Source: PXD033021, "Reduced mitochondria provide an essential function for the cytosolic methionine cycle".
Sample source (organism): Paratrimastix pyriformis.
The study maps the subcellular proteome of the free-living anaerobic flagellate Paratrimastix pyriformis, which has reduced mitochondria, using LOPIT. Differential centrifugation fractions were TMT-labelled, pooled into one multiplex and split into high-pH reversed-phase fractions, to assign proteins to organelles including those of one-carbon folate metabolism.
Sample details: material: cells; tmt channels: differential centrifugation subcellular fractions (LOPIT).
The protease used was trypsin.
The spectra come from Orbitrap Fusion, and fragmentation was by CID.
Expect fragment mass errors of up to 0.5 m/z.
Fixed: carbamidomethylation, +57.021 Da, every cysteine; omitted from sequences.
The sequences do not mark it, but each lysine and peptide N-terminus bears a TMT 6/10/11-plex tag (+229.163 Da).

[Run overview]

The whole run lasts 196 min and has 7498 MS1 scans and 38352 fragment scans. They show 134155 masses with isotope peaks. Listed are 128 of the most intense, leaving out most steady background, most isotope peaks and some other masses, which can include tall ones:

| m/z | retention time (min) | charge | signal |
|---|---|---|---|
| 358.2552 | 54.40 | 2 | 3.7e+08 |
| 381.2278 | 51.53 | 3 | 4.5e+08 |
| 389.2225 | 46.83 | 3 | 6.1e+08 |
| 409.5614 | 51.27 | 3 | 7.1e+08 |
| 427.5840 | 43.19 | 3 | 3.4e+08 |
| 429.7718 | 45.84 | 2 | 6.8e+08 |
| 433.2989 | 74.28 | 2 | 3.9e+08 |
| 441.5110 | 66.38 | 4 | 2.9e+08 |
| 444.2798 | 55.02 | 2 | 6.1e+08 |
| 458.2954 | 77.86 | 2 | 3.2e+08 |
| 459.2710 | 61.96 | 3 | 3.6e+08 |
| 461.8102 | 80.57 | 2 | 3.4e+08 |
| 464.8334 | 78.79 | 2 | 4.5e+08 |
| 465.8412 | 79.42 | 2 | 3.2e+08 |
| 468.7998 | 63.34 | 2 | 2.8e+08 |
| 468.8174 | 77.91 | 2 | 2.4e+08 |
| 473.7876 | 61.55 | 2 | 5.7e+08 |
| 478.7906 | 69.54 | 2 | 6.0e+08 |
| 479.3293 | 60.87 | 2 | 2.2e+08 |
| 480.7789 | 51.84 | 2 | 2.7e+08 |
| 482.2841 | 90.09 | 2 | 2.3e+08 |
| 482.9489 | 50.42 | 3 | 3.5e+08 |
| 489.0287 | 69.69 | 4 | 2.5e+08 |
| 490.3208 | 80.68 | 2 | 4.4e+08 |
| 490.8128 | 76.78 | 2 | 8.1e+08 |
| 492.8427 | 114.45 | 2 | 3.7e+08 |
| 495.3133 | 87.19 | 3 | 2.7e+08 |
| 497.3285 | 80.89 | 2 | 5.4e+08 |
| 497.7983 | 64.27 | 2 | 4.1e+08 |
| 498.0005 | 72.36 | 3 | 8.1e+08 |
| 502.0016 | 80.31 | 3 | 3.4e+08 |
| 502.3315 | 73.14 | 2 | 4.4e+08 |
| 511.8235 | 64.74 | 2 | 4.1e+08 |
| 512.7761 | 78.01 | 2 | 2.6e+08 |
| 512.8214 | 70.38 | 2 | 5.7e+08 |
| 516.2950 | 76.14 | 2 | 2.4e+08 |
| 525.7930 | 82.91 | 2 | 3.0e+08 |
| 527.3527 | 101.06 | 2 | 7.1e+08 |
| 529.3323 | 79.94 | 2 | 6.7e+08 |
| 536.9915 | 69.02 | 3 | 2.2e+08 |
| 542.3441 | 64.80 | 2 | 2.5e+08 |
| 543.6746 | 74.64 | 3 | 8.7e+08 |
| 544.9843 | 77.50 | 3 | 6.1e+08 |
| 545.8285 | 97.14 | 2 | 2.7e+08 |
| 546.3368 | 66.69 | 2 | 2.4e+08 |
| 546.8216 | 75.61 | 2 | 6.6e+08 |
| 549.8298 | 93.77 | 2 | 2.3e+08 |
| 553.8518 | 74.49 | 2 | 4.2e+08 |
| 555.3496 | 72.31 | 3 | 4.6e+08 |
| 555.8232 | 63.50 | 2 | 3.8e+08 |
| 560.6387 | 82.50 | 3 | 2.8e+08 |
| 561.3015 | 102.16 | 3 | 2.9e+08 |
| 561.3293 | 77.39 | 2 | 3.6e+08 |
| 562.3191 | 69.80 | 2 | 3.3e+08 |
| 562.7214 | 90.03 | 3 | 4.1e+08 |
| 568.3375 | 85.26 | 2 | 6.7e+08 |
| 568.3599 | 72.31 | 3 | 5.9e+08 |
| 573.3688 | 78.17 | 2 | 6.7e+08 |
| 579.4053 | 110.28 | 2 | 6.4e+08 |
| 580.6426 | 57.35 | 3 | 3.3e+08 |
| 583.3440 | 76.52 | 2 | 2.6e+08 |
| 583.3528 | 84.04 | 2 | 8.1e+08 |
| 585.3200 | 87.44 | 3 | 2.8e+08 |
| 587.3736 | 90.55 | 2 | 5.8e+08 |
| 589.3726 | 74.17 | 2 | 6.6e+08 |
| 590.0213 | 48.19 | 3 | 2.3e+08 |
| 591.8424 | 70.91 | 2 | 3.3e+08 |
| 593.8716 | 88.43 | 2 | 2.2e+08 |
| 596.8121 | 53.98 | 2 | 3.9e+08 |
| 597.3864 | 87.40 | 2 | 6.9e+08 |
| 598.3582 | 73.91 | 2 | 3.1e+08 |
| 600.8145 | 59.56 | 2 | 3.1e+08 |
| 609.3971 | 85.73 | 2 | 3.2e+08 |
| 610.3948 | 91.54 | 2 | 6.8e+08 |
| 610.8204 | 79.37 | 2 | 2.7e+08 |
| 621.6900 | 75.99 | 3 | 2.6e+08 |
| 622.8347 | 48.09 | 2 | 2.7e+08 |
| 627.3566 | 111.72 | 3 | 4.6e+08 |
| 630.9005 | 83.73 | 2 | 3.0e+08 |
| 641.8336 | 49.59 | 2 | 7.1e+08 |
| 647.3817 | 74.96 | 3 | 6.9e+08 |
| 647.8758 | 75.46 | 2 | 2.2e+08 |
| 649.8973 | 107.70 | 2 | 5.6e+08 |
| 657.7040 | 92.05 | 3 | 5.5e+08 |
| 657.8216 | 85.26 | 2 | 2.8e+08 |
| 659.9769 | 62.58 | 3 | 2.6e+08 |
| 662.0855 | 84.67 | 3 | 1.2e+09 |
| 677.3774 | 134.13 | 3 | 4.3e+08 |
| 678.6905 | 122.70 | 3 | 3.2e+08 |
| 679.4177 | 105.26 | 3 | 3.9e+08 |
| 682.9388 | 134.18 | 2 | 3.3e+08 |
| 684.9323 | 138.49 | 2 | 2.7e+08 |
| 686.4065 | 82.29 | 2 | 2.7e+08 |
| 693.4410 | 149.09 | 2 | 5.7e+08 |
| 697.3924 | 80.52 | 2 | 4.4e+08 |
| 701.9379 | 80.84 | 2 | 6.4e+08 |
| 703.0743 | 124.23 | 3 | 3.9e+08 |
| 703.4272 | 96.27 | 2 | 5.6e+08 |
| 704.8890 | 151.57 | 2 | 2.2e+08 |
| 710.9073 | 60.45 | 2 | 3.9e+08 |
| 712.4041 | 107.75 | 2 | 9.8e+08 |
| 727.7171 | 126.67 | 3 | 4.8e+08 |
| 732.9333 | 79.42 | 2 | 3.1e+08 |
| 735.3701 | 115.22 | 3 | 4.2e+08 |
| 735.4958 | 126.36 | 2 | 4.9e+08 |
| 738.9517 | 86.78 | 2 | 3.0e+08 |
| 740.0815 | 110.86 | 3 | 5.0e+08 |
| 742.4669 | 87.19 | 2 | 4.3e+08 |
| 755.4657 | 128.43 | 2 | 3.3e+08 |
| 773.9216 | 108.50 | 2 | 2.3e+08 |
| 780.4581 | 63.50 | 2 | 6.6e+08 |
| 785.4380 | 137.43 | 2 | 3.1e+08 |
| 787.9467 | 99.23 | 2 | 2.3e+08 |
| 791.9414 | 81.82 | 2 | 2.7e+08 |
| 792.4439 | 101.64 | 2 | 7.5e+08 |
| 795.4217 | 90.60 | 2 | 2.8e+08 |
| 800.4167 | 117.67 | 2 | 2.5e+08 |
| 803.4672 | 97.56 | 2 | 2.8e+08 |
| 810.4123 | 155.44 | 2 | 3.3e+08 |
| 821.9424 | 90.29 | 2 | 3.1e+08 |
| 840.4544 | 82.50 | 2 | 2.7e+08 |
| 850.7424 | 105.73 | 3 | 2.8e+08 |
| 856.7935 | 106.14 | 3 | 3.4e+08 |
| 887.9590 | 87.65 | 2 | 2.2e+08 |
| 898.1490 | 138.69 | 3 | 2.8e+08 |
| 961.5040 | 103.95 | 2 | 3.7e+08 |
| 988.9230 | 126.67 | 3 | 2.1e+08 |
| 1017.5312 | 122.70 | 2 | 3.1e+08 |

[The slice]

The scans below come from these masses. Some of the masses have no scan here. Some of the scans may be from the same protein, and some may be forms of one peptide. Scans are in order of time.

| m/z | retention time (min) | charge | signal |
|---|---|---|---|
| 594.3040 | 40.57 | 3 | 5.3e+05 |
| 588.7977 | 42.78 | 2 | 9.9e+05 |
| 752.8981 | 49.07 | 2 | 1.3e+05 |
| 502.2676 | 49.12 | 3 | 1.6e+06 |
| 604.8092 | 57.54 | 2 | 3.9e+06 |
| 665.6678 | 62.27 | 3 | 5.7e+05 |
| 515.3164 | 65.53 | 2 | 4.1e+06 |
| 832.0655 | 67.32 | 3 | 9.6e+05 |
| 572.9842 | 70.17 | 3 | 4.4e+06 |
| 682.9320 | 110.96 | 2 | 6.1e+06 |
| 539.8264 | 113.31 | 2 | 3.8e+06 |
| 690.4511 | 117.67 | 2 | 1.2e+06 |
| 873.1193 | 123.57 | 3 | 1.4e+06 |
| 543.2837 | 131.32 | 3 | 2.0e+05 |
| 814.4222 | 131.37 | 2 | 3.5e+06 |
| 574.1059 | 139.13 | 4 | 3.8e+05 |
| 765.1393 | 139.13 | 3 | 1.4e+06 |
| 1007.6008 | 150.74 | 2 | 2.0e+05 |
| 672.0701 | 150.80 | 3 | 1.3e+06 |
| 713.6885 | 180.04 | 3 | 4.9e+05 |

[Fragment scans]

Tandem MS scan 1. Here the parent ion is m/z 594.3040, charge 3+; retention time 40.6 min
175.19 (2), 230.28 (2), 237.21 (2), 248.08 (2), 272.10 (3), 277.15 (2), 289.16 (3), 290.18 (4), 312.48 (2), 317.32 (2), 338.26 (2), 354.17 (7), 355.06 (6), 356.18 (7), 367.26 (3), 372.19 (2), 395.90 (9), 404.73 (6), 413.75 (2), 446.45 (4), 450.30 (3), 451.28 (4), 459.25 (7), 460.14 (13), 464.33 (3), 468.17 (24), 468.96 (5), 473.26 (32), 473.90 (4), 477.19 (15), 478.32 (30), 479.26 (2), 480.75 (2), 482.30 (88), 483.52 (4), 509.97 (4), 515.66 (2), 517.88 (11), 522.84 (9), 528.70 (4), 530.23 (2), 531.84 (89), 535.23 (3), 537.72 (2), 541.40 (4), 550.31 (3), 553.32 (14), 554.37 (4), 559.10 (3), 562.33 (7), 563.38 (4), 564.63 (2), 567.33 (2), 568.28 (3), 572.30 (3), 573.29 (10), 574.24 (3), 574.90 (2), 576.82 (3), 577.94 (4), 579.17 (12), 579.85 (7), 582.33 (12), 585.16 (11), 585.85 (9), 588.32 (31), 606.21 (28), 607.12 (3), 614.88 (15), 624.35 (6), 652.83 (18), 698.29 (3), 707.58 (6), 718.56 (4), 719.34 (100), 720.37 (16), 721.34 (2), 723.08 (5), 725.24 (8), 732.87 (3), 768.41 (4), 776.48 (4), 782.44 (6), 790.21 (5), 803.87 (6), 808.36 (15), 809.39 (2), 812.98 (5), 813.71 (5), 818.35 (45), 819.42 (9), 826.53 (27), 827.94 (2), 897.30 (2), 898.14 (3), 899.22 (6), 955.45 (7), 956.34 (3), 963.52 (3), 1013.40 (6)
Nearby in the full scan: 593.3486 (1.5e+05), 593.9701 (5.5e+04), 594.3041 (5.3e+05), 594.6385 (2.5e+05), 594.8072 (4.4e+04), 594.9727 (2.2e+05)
Shortlist:
- HGEATTHVIECAAR	confident, 99%
Fragment annotation: 175.19: y1 +R, 477.19: y4 +CAA, 606.21: y5 +E, 719.34: y6 +I, 818.35: y7 +V, 955.45: y8 +H, 478.32: y8++, 528.70: y9++ +T, 614.88: y11++ +AT, 367.26: b1 +H, 553.32: b3 +GE, 624.35: b4 +A, 725.24: b5 +T, 826.53: b6 +T, 963.52: b7 +H, 482.30: b7++, 531.84: b8++ +V, 652.83: b10++ +IE, 732.87: b11++ +C, 803.87: b13++ +AA, 460.14: y4-NH3, 535.23: b3-H2O, 808.36: b6-H2O, 473.26: b7-H2O++, 522.84: b8-H2O++, 579.17: y10++ or b9-H2O++, 554.37: b3 M+1, 607.12: y5 M+1, 720.37: y6 M+1, 809.39: b6-H2O M+1, 819.42: y7 M+1, 956.34: y8 M+1

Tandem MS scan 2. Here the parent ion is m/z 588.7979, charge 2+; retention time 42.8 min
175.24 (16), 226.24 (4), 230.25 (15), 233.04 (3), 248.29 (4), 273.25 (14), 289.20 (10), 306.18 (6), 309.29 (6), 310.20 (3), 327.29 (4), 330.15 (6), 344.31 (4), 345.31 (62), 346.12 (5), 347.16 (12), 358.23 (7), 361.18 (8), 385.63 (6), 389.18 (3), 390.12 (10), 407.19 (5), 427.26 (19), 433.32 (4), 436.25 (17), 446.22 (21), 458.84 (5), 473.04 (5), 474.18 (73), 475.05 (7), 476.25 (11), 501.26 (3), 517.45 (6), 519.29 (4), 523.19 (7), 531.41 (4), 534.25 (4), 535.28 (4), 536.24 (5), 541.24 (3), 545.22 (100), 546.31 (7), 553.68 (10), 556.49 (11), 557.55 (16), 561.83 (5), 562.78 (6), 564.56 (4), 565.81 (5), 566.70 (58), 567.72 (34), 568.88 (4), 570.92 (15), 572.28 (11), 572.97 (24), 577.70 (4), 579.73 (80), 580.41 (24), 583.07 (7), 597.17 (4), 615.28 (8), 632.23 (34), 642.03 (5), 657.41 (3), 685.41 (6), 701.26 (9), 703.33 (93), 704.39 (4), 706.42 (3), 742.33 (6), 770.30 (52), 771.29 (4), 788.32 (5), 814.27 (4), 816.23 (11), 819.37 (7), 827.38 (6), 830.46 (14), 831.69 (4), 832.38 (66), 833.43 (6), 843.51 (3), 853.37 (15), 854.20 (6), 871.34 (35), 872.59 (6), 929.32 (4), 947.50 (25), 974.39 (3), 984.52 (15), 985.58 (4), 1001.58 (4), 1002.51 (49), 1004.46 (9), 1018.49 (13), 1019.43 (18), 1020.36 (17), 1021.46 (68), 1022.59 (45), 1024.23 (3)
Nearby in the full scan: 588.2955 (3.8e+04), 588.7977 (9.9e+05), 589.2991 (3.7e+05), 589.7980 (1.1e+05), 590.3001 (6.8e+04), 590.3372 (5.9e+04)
Shortlist:
- DEAPQTMR	confident, 99%
Fragment annotation: 175.24: y1 +R, 306.18: y2 +M, 407.19: y3 +T, 535.28: y4 +Q, 632.23: y5 +P, 703.33: y6 +A, 832.38: y7 +E, 345.31: b1 +D, 474.18: b2 +E, 545.22: b3 +A, 770.30: b5 +PQ, 871.34: b6 +T, 1002.51: b7 +M, 389.18: y3-H2O, 390.12: y3-NH3, 615.28: y5-NH3, 814.27: y7-H2O, 853.37: b6-H2O, 984.52: b7-H2O, 446.22: a2, 579.73: precursor-H2O++, 475.05: b2 M+1, 546.31: b3 M+1, 704.39: y6 M+1, 771.29: b5 M+1, 833.43: y7 M+1, 854.20: b6-H2O M+1, 985.58: b7-H2O M+1

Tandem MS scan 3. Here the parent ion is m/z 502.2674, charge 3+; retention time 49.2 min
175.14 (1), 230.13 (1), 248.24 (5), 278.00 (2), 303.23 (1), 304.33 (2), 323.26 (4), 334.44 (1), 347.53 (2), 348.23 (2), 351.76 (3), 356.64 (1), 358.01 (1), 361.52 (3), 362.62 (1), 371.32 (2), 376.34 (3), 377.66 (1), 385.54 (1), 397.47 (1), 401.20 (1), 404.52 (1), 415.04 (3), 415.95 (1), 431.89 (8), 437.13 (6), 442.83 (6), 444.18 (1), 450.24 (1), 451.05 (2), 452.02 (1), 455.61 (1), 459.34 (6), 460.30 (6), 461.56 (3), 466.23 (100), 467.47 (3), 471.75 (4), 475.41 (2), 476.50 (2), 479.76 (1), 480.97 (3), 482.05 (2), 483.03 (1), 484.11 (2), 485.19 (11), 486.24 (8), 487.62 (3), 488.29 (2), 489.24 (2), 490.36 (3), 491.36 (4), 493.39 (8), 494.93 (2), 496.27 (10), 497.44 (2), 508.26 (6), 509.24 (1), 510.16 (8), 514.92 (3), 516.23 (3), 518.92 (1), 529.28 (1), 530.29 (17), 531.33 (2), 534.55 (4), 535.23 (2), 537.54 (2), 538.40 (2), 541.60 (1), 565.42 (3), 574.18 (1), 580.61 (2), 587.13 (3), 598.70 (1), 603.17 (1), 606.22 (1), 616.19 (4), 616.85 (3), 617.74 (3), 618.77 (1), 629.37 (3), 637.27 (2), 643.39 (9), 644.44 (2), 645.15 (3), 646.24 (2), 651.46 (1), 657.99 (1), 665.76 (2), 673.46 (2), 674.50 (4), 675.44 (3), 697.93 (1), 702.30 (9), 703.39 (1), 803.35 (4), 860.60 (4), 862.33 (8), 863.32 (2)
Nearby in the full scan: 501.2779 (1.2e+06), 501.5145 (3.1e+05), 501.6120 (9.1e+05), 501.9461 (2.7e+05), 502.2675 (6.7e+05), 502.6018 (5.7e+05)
Shortlist:
- TQAICGHAYVR	confident, 99%
Fragment annotation: 437.13: y3 +YVR, 508.26: y4 +A, 323.26: y5++ +H, 702.30: y6 +G, 351.76: y6++, 862.33: y7 +C, 488.29: y8++ +I, 459.34: b2 +TQ, 530.29: b3 +A, 643.39: b4 +I, 803.35: b5 +C, 496.27: precursor-H2O+++, 509.24: y4 M+1, 531.33: b3 M+1, 644.44: b4 M+1, 703.39: y6 M+1, 863.32: y7 M+1

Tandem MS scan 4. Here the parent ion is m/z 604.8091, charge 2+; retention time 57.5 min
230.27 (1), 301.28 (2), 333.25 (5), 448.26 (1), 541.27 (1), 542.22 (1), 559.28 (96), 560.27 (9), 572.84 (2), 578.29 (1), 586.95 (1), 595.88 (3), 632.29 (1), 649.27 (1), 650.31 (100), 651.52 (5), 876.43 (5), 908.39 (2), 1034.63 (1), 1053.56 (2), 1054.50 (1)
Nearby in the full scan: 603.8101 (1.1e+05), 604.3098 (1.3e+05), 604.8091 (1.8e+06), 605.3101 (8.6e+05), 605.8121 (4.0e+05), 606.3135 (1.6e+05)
Shortlist:
- AFSDPESAR	confident, 99%
Fragment annotation: 333.25: y3 +SAR, 559.28: y5 +PE, 301.28: b1 +A, 448.26: b2 +F, 650.31: b4 +SD, 876.43: b6 +PE, 541.27: y5-H2O, 632.29: b4-H2O, 595.88: precursor-H2O++, 560.27: y5 M+1

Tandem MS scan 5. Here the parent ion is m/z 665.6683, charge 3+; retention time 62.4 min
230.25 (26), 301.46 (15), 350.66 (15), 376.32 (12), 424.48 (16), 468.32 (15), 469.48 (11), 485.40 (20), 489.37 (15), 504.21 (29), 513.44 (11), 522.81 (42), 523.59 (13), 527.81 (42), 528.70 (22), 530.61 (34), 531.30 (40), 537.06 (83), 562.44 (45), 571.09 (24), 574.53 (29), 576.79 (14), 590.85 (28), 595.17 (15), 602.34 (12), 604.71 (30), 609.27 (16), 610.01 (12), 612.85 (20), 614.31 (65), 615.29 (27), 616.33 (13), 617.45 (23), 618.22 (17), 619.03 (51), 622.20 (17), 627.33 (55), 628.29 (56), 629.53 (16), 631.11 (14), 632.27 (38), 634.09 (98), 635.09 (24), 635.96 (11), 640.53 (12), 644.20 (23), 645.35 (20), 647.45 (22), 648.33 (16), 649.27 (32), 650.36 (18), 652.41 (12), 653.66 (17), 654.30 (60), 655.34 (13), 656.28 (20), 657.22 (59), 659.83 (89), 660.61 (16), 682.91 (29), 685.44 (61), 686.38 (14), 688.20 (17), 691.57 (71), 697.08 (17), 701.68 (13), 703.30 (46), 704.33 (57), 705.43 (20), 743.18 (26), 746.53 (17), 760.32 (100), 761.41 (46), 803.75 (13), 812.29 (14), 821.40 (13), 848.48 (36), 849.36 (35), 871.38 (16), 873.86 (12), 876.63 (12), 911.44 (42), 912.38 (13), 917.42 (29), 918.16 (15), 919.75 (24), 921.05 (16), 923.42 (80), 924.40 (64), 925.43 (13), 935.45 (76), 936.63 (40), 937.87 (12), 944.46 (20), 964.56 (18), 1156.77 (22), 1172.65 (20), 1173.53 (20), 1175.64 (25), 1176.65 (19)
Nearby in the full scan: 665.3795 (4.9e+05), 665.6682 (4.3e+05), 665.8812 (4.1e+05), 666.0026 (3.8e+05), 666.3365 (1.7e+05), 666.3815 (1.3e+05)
Shortlist:
- AIAEAYSHYQQNQSR	confident, 99%
Fragment annotation: 504.21: y4, 632.27: y5 +Q, 760.32: y6 +Q, 923.42: y7 +Y, 530.61: y8++ +H, 656.28: y10++ +YS, 691.57: y11++ +A, 614.31: b4, 685.44: b5 +A, 848.48: b6 +Y, 935.45: b7 +S, 468.32: b7++, 537.06: b8++ +H, 746.53: b11++ +YQQ, 911.44: b14++ +NQS, 917.42: b7-H2O, 659.83: precursor-H2O+++, 686.38: b5 M+1, 761.41: y6 M+1, 936.63: b7 M+1

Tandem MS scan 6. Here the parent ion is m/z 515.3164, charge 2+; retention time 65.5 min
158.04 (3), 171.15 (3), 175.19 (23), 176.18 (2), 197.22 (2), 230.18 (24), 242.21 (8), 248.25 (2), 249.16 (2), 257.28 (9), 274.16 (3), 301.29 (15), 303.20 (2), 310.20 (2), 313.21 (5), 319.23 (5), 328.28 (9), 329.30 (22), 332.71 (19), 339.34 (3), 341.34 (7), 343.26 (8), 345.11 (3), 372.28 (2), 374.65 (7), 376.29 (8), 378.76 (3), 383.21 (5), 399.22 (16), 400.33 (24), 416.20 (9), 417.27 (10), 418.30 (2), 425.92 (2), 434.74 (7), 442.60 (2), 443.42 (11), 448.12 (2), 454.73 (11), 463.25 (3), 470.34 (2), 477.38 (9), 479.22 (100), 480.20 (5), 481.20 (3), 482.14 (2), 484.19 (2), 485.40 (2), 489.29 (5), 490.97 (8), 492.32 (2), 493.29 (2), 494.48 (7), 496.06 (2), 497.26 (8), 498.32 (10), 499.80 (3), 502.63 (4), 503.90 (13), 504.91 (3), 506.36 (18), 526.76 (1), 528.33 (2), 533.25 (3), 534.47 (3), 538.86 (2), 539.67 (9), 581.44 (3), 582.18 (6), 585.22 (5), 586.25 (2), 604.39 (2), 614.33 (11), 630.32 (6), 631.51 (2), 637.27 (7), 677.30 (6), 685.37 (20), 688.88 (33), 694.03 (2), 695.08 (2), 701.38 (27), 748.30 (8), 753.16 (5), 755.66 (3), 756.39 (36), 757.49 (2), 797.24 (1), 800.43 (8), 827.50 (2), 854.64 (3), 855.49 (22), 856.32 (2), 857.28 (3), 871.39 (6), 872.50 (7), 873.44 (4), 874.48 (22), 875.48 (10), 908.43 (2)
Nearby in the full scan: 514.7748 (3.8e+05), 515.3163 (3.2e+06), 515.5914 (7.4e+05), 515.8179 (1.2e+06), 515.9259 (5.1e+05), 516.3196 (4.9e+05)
Shortlist:
- VADVAAVR	leaning, 80%
Fragment annotation: 175.19: y1 +R, 274.16: y2 +V, 345.11: y3 +A, 416.20: y4 +A, 630.32: y6 +DV, 701.38: y7 +A, 329.30: b1 +V, 400.33: b2 +A, 614.33: b4 +DV, 685.37: b5 +A, 756.39: b6 +A, 855.49: b7 +V, 158.04: y1-NH3, 328.28: y3-NH3, 399.22: y4-NH3, 498.32: y5-NH3, 497.26: b3-H2O, 301.29: a1, 372.28: a2, 827.50: a7, 506.36: precursor-H2O++, 631.51: y6 M+1, 757.49: b6 M+1, 856.32: b7 M+1

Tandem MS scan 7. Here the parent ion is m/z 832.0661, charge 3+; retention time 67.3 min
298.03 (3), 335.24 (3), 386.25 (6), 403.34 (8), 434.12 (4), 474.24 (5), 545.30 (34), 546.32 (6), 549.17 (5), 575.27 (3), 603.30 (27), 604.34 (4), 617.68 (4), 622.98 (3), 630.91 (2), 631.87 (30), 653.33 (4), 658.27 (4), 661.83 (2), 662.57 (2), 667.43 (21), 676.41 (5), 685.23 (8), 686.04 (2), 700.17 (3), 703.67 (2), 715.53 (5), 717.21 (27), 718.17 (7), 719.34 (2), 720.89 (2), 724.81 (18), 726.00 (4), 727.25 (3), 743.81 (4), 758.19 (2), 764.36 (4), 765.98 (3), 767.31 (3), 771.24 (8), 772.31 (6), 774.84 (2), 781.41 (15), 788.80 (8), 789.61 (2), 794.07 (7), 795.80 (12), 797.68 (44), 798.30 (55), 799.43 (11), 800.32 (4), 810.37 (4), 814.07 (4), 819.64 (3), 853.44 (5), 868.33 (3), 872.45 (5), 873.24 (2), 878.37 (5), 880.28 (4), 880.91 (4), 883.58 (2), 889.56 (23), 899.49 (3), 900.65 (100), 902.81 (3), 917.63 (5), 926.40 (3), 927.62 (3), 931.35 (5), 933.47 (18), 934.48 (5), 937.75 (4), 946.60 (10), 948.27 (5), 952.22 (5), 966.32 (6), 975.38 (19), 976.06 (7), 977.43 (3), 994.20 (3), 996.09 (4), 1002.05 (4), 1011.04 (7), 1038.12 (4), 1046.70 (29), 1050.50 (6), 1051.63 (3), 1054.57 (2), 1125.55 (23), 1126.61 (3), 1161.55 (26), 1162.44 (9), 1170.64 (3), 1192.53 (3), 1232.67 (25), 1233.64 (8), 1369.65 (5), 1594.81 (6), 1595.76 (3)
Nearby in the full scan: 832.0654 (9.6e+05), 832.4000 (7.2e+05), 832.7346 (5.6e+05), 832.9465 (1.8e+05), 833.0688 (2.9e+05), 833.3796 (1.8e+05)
Shortlist:
- TSGQPAEPGAHADLTDGDAAPMR	confident, 99%
Fragment annotation: 403.34: y3 +PMR, 474.24: y4 +A, 545.30: y5 +A, 717.21: y7 +GD, 933.47: y9 +TD, 1161.55: y11 +DL, 1232.67: y12 +A, 1369.65: y13 +H, 685.23: y13++, 720.89: y14++ +A, 1594.81: y16 +PG, 798.30: y16++, 946.60: y19++ +PAE, 603.30: b4, 771.24: b6 +PA, 900.65: b7 +E, 1054.57: b9 +PG, 1125.55: b10 +A, 631.87: b11++ +H, 667.43: b12++ +A, 724.81: b13++ +D, 781.41: b14++ +L, 889.56: b16++ +TD, 975.38: b18++ +GD, 1046.70: b20++ or y10, 546.32: y5 M+1, 604.34: b4 M+1, 718.17: y7 M+1, 934.48: y9 M+1, 1126.61: b10 M+1, 1162.44: y11 M+1, 1233.64: y12 M+1, 1595.76: y16 M+1

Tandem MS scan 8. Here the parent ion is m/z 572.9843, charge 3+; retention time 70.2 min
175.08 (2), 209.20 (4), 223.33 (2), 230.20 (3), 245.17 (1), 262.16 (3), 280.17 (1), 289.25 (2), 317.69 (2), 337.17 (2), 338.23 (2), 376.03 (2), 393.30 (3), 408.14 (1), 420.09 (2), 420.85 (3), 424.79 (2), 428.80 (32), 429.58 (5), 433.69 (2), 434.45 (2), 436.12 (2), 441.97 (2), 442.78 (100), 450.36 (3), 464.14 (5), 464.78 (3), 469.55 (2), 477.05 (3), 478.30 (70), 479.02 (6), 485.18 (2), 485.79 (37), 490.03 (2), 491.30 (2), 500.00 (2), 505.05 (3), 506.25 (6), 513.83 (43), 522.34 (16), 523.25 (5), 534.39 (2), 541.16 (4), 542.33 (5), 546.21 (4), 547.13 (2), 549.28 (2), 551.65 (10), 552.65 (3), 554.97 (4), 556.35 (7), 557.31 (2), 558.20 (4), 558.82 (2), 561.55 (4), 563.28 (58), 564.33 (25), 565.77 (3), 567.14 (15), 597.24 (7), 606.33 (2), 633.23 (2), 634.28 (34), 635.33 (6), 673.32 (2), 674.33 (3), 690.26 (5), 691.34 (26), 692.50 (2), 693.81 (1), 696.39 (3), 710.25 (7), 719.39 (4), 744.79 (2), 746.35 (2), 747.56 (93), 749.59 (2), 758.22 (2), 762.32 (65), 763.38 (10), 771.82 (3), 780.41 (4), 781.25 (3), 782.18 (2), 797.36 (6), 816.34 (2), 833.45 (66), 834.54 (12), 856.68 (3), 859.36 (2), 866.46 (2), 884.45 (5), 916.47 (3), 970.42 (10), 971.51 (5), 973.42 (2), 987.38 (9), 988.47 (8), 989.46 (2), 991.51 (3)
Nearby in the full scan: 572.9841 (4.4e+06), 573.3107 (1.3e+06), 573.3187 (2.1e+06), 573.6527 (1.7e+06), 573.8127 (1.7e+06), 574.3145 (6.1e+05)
Shortlist:
- YLQIHAAQPQYR	confident, 99%
Fragment annotation: 175.08: y1 +R, 563.28: y4 +PQY, 691.34: y5 +Q, 762.32: y6 +A, 833.45: y7 +A, 970.42: y8 +H, 485.79: y8++, 542.33: y9++ +I, 393.30: b1 +Y, 506.25: b2 +L, 634.28: b3 +Q, 747.56: b4 +I, 884.45: b5 +H, 442.78: b5++, 513.83: b7++ +AA, 478.30: a2 or b6++, 567.14: precursor-H2O+++, 564.33: y4 M+1, 635.33: b3 M+1, 692.50: y5 M+1, 763.38: y6 M+1, 834.54: y7 M+1, 971.51: y8 M+1

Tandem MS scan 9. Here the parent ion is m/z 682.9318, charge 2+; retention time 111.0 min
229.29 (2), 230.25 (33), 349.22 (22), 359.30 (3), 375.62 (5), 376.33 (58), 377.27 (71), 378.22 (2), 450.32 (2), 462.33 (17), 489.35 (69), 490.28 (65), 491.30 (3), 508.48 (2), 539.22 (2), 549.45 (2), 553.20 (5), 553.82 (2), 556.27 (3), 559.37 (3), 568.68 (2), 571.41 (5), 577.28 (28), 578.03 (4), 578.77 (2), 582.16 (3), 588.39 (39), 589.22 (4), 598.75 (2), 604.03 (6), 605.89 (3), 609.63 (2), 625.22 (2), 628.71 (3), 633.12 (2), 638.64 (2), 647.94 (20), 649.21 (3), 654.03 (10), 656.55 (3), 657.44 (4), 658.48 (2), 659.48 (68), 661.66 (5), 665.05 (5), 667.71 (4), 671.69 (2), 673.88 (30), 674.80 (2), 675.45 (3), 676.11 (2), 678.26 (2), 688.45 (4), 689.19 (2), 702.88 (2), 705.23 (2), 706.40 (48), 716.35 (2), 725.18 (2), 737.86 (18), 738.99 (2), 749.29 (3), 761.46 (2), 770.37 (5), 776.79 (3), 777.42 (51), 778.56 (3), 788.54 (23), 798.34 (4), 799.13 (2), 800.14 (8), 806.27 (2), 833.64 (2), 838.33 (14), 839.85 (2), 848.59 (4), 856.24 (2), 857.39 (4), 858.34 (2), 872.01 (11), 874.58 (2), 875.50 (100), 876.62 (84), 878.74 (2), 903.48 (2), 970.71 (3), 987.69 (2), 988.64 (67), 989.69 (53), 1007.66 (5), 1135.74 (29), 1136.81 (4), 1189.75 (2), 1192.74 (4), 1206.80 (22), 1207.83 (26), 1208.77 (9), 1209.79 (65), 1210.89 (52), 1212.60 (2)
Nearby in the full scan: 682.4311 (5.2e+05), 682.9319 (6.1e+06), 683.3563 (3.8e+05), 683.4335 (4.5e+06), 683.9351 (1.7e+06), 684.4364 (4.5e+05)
Shortlist:
- FISEAVLK	confident, 99%
Fragment annotation: 376.33: y1 +K, 489.35: y2 +L, 588.39: y3 +V, 659.48: y4 +A, 788.54: y5 +E, 875.50: y6 +S, 988.64: y7 +I, 377.27: b1 +F, 577.28: b3 +IS, 706.40: b4 +E, 777.42: b5 +A, 359.30: y1-NH3, 571.41: y3-NH3, 970.71: y7-H2O, 559.37: b3-H2O, 688.45: b4-H2O, 349.22: a1, 462.33: a2, 549.45: a3, 673.88: precursor-H2O++, 378.22: b1 M+1, 589.22: y3 M+1, 778.56: b5 M+1

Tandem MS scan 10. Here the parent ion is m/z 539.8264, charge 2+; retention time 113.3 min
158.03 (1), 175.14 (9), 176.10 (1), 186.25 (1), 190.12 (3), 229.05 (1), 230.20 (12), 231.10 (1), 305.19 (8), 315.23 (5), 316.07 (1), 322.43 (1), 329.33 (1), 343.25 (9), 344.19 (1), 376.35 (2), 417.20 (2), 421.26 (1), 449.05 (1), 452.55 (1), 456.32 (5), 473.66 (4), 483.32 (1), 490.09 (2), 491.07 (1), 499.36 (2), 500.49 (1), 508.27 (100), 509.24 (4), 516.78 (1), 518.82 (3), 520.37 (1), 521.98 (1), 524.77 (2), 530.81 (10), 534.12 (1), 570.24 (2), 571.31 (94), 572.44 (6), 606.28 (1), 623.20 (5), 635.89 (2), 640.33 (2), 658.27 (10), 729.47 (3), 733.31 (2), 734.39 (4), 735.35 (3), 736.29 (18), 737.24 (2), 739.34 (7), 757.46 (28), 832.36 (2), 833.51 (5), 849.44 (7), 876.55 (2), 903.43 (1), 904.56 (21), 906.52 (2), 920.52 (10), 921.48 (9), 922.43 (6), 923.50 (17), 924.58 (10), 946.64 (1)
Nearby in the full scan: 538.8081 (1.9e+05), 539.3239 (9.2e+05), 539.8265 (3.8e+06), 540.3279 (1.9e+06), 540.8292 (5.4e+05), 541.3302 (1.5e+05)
Shortlist:
- ILDSVFR	confident, 99%
Fragment annotation: 175.14: y1 +R, 508.27: y4 +SVF, 623.20: y5 +D, 736.29: y6 +L, 343.25: b1 +I, 456.32: b2 +L, 571.31: b3 +D, 658.27: b4 +S, 757.46: b5 +V, 904.56: b6 +F, 305.19: y2-NH3, 739.34: b5-H2O, 315.23: a1, 729.47: a5, 876.55: a6, 530.81: precursor-H2O++, 509.24: y4 M+1, 572.44: b3 M+1, 737.24: y6 M+1

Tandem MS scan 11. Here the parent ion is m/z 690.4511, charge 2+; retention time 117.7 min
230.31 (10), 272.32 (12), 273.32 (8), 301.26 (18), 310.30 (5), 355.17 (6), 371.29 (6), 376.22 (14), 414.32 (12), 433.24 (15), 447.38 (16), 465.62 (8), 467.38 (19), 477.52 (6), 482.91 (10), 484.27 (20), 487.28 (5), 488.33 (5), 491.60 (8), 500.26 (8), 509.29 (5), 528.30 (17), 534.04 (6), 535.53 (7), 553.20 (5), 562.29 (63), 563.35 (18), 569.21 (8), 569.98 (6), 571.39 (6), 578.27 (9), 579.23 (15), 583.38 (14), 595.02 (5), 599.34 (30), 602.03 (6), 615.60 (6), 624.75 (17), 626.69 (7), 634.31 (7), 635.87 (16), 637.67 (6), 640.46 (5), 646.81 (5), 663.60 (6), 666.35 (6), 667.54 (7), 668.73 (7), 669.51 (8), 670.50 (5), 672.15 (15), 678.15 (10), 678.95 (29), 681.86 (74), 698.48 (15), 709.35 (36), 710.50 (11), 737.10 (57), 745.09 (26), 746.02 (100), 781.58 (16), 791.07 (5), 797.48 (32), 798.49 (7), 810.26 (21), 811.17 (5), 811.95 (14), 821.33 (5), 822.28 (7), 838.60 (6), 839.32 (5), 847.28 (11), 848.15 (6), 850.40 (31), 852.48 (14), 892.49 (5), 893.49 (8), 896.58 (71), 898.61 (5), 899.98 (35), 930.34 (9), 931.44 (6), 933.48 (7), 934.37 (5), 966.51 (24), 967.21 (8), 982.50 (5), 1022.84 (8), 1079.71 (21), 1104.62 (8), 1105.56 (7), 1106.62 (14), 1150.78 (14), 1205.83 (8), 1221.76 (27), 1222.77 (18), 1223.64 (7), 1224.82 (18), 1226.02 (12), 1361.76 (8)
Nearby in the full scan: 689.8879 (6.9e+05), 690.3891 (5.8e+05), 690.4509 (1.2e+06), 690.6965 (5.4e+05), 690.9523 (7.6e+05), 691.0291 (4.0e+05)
Shortlist:
- ALNAVVVPLVR	confident, 99%
Fragment annotation: 484.27: y4, 583.38: y5 +V, 781.58: y7 +VV, 852.48: y8 +A, 966.51: y9 +N, 1079.71: y10 +L, 301.26: b1 +A, 414.32: b2 +L, 528.30: b3 +N, 599.34: b4 +A, 698.48: b5 +V, 797.48: b6 +V, 896.58: b7 +V, 1106.62: b9 +PL, 1205.83: b10 +V, 500.26: a3, 571.39: a4, 681.86: precursor-H2O++, 798.49: b6 M+1

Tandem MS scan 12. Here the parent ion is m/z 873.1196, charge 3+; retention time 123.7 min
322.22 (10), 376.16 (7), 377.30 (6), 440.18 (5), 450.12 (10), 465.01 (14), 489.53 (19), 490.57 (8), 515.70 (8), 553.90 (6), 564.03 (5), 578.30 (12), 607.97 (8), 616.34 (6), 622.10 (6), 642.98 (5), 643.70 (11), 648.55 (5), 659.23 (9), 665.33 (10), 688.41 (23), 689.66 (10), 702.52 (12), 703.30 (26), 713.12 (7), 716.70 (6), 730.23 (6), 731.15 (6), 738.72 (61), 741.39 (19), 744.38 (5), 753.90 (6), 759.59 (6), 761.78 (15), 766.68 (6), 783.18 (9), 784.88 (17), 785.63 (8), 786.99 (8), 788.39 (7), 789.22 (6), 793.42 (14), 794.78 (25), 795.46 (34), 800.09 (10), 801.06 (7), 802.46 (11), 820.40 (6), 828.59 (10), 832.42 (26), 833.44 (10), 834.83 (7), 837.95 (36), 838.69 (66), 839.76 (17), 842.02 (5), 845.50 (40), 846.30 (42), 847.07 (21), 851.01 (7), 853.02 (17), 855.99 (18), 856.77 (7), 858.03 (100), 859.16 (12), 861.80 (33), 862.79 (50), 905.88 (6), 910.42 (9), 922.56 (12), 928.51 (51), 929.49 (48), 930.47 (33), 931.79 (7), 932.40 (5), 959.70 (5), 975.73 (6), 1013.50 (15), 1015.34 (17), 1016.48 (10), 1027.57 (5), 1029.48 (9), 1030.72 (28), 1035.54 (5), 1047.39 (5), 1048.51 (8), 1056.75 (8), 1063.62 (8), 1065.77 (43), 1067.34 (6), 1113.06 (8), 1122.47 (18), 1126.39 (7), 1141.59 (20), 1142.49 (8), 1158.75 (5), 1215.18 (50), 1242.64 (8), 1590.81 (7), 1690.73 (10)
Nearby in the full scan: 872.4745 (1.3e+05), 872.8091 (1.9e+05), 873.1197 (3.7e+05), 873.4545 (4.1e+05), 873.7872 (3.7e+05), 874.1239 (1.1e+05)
Shortlist:
- GGSGEAPDDPEYALTPDNILK	fairly confident, 90%
Fragment annotation: 376.16: y1 +K, 489.53: y2 +L, 716.70: y4 +NI, 928.51: y6 +PD, 465.01: y6++, 1029.48: y7 +T, 515.70: y7++, 1065.77: y17++, 688.41: b6, 785.63: b7 +P, 1015.34: b9 +DD, 703.30: b12++ +PEY, 738.72: b13++ +A, 794.78: b14++ +L, 845.50: b15++ +T, 490.57: y2 M+1, 1016.48: b9 M+1

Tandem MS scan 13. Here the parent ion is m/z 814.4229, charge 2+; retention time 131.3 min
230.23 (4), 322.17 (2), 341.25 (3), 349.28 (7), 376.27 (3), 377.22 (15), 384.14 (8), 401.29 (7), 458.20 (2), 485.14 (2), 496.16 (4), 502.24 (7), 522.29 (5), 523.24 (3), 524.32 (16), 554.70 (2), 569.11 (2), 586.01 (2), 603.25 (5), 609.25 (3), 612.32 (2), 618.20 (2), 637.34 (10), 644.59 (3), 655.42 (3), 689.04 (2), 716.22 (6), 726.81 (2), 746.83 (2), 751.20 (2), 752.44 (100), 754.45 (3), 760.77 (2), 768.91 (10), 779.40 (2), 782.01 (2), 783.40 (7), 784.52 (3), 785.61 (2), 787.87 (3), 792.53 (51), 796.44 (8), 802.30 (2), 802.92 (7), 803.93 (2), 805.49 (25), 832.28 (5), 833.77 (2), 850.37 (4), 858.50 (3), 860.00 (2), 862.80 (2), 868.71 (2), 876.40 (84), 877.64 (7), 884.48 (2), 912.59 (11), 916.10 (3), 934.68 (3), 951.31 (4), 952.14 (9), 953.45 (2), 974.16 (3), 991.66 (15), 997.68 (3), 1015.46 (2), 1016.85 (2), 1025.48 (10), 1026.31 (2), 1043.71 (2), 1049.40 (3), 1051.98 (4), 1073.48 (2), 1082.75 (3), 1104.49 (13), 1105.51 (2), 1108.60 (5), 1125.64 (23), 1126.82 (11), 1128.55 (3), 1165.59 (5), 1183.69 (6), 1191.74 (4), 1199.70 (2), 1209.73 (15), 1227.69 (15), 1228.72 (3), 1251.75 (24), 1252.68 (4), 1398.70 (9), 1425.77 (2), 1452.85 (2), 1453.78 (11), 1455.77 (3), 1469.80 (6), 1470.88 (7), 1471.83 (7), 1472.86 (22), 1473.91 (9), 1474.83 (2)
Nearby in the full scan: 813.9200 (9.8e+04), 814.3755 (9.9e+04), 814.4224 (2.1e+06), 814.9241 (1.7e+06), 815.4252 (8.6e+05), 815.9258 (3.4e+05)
Shortlist:
- FFLDCLTTPER	confident, 99%
Fragment annotation: 401.29: y3 +PER, 502.24: y4 +T, 603.25: y5 +T, 876.40: y7 +CL, 991.66: y8 +D, 1104.49: y9 +L, 1251.75: y10 +F, 377.22: b1 +F, 524.32: b2 +F, 637.34: b3 +L, 752.44: b4 +D, 912.59: b5 +C, 1025.48: b6 +L, 1227.69: b8 +TT, 1453.78: b10 +PE, 384.14: y3-NH3, 858.50: y7-H2O, 1108.60: b7-H2O, 1209.73: b8-H2O, 349.28: a1, 884.48: a5, 1199.70: a8, 1425.77: a10, 805.49: precursor-H2O++, 1026.31: b6 M+1, 1105.51: y9 M+1, 1228.72: b8 M+1, 1252.68: y10 M+1

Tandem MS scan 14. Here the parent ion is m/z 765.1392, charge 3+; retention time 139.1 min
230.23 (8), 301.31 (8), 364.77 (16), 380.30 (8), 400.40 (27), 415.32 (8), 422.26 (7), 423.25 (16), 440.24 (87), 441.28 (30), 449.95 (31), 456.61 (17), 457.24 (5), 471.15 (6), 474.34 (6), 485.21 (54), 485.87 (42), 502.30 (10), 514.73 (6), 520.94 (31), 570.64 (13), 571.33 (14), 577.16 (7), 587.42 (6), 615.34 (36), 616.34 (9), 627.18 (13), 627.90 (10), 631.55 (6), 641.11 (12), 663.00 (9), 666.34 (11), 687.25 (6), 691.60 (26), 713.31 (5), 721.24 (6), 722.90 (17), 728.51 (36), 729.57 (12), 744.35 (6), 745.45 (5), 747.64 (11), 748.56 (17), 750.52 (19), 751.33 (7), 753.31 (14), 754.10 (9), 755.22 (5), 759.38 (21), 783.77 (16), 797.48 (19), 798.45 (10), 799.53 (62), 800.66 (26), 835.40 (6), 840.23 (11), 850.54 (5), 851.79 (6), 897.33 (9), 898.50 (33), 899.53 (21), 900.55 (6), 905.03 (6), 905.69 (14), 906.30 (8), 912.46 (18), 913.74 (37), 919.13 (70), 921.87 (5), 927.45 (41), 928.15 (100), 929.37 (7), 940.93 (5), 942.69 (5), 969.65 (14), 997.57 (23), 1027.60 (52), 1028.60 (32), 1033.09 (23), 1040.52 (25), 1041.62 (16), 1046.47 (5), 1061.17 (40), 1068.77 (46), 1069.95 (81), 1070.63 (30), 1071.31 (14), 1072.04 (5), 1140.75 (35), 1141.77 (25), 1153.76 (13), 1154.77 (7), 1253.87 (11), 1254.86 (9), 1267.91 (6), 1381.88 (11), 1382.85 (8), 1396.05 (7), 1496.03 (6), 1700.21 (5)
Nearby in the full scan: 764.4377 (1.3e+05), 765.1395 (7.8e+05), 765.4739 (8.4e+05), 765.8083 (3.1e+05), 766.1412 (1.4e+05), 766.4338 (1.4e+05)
Shortlist:
- ANSLLALGALLETKPPAR	confident, 99%
Fragment annotation: 440.24: y4, 797.48: y5 +K, 898.50: y6 +T, 449.95: y6++, 1027.60: y7 +E, 1140.75: y8 +L, 1253.87: y9 +L, 663.00: y10++ +A, 1381.88: y11 +G, 691.60: y11++, 783.77: y13++ +AL, 840.23: y14++ +L, 997.57: y17++ +NSL, 301.31: b1 +A, 415.32: b2 +N, 502.30: b3 +S, 615.34: b4 +L, 728.51: b5 +L, 364.77: b5++, 799.53: b6 +A, 400.40: b6++, 912.46: b7 +L, 969.65: b8 +G, 1040.52: b9 +A, 520.94: b9++, 1153.76: b10 +L, 927.45: b14++, 422.26: y4-H2O, 423.25: y4-NH3, 474.34: a3, 587.42: a4, 485.21: b3-NH3 or b8++, 627.18: y16+++ or y9++, 759.38: precursor-H2O+++, 441.28: y4 M+1, 616.34: b4 M+1, 729.57: b5 M+1, 798.45: y5 M+1, 800.66: b6 M+1, 899.53: y6 M+1, 1028.60: y7 M+1, 1041.62: b9 M+1, 1141.77: y8 M+1, 1154.77: b10 M+1, 1254.86: y9 M+1, 1382.85: y11 M+1

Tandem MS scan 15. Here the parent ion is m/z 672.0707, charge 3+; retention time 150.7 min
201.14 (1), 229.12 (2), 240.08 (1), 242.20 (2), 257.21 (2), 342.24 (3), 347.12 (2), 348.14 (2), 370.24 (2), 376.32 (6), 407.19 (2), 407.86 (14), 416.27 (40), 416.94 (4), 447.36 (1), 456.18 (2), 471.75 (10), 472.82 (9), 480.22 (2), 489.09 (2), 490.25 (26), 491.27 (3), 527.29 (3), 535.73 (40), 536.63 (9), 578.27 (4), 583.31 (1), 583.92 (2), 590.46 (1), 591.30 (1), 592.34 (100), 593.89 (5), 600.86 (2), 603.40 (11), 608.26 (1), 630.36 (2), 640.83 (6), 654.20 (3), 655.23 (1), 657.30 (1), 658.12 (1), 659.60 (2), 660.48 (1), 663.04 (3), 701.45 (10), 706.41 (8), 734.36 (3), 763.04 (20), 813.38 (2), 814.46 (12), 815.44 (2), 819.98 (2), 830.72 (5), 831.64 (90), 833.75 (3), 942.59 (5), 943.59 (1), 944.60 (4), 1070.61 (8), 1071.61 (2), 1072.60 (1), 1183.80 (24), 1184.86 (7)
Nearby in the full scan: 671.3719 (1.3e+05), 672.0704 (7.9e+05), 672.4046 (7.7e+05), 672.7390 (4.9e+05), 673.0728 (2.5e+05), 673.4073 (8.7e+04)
Shortlist:
- WTLALQQLPMINK	confident, 99%
Fragment annotation: 376.32: y1 +K, 490.25: y2 +N, 603.40: y3 +I, 734.36: y4 +M, 831.64: y5 +P, 944.60: y6 +L, 416.27: b1 +W, 630.36: b3 +TL, 701.45: b4 +A, 407.86: b5++ +L, 942.59: b6 +Q, 471.75: b6++, 1070.61: b7 +Q, 535.73: b7++, 1183.80: b8 +L, 592.34: b8++, 640.83: b9++ +P, 706.41: b10++ +M, 763.04: b11++ +I, 819.98: b12++ +N, 814.46: b5 or y5-NH3, 491.27: y2 M+1, 943.59: b6 M+1, 1071.61: b7 M+1, 1184.86: b8 M+1

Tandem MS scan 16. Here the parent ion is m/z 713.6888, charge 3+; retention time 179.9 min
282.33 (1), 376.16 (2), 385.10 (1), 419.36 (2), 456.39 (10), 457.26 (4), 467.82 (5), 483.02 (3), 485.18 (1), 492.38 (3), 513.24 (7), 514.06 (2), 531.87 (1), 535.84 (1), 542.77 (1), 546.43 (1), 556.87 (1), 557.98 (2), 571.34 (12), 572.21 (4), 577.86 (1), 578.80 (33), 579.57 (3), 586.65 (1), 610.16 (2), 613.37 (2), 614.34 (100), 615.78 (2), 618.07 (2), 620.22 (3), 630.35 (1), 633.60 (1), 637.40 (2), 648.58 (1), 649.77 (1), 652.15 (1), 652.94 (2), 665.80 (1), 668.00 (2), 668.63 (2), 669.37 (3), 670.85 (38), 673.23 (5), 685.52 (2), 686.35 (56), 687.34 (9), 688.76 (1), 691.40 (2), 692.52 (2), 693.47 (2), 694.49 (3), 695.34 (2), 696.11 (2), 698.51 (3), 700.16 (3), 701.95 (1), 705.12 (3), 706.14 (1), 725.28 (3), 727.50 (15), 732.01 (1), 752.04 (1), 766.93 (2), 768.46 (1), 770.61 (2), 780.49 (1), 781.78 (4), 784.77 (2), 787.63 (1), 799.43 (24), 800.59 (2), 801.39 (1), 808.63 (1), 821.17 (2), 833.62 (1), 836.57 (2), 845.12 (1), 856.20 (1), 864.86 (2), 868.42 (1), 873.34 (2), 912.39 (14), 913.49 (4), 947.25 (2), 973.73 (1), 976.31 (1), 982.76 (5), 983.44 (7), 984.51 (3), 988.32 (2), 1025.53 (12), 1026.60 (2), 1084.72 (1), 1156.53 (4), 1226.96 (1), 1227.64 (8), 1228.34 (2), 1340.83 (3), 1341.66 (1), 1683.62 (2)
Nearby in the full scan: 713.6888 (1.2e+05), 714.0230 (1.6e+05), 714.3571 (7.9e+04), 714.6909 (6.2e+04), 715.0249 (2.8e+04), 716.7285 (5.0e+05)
Shortlist:
- FMEDCIMALLDDPLAR	confident, 99%
Fragment annotation: 456.39: y4, 571.34: y5 +D, 686.35: y6 +D, 799.43: y7 +L, 492.38: y9++ +AL, 557.98: y10++ +M, 694.49: y12++ +CI, 912.39: b5, 1025.53: b6 +I, 513.24: b6++, 1156.53: b7 +M, 578.80: b7++, 670.85: b9++ +AL, 727.50: b10++ +L, 669.37: y6-NH3, 614.34: y11++ or b8++, 457.26: y4 M+1, 572.21: y5 M+1, 687.34: y6 M+1, 800.59: y7 M+1, 913.49: b5 M+1, 1026.60: b6 M+1

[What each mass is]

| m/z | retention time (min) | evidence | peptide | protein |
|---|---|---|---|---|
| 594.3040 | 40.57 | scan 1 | HGEATTHVIECAAR | E3 ubiquitin-protein ligase (A0ABQ8UN07) |
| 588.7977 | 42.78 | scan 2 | DEAPQTMR | E3 ubiquitin-protein ligase (A0ABQ8UN07) |
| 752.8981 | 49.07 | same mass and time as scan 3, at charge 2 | TQAICGHAYVR | E3 ubiquitin-protein ligase (A0ABQ8UN07) |
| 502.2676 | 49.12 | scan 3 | TQAICGHAYVR | E3 ubiquitin-protein ligase (A0ABQ8UN07) |
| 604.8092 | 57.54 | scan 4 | AFSDPESAR | E3 ubiquitin-protein ligase (A0ABQ8UN07) |
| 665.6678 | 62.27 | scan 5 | AIAEAYSHYQQNQSR | E3 ubiquitin-protein ligase (A0ABQ8UN07) |
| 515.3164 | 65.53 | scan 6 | VADVAAVR (uncertain) | E3 ubiquitin-protein ligase (A0ABQ8UN07), if the peptide is right |
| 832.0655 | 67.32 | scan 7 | TSGQPAEPGAHADLTDGDAAPMR | E3 ubiquitin-protein ligase (A0ABQ8UN07) |
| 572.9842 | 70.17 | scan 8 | YLQIHAAQPQYR | E3 ubiquitin-protein ligase (A0ABQ8UN07) |
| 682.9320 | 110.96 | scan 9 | FISEAVLK | E3 ubiquitin-protein ligase (A0ABQ8UN07) |
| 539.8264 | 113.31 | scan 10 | ILDSVFR | E3 ubiquitin-protein ligase (A0ABQ8UN07) |
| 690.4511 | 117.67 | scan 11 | ALNAVVVPLVR | E3 ubiquitin-protein ligase (A0ABQ8UN07) |
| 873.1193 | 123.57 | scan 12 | GGSGEAPDDPEYALTPDNILK | E3 ubiquitin-protein ligase (A0ABQ8UN07) |
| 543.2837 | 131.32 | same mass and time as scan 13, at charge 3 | FFLDCLTTPER | E3 ubiquitin-protein ligase (A0ABQ8UN07) |
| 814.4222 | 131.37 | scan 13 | FFLDCLTTPER | E3 ubiquitin-protein ligase (A0ABQ8UN07) |
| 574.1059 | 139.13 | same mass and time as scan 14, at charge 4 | ANSLLALGALLETKPPAR | E3 ubiquitin-protein ligase (A0ABQ8UN07) |
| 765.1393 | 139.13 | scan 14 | ANSLLALGALLETKPPAR | E3 ubiquitin-protein ligase (A0ABQ8UN07) |
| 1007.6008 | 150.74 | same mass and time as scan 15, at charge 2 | WTLALQQLPMINK | E3 ubiquitin-protein ligase (A0ABQ8UN07) |
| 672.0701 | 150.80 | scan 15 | WTLALQQLPMINK | E3 ubiquitin-protein ligase (A0ABQ8UN07) |
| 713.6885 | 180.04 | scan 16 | FMEDCIMALLDDPLAR | E3 ubiquitin-protein ligase (A0ABQ8UN07) |

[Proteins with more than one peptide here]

- Scans 1, 2, 3, 4, 5, 7, 8, 9, 10, 11, 12, 13, 14, 15 and 16: 15 peptides of E3 ubiquitin-protein ligase (PAPYR_3188, A0ABQ8UN07). These scans cover residues 253-260, 437-449, 524-534, 634-640, 669-684, 955-972, 1118-1128, 1136-1149, 1176-1183, 1205-1227, 1451-1459, 1483-1494, 1556-1566, 1898-1918 and 2408-2422 of its 4819 residues. Scan 6 may belong here too.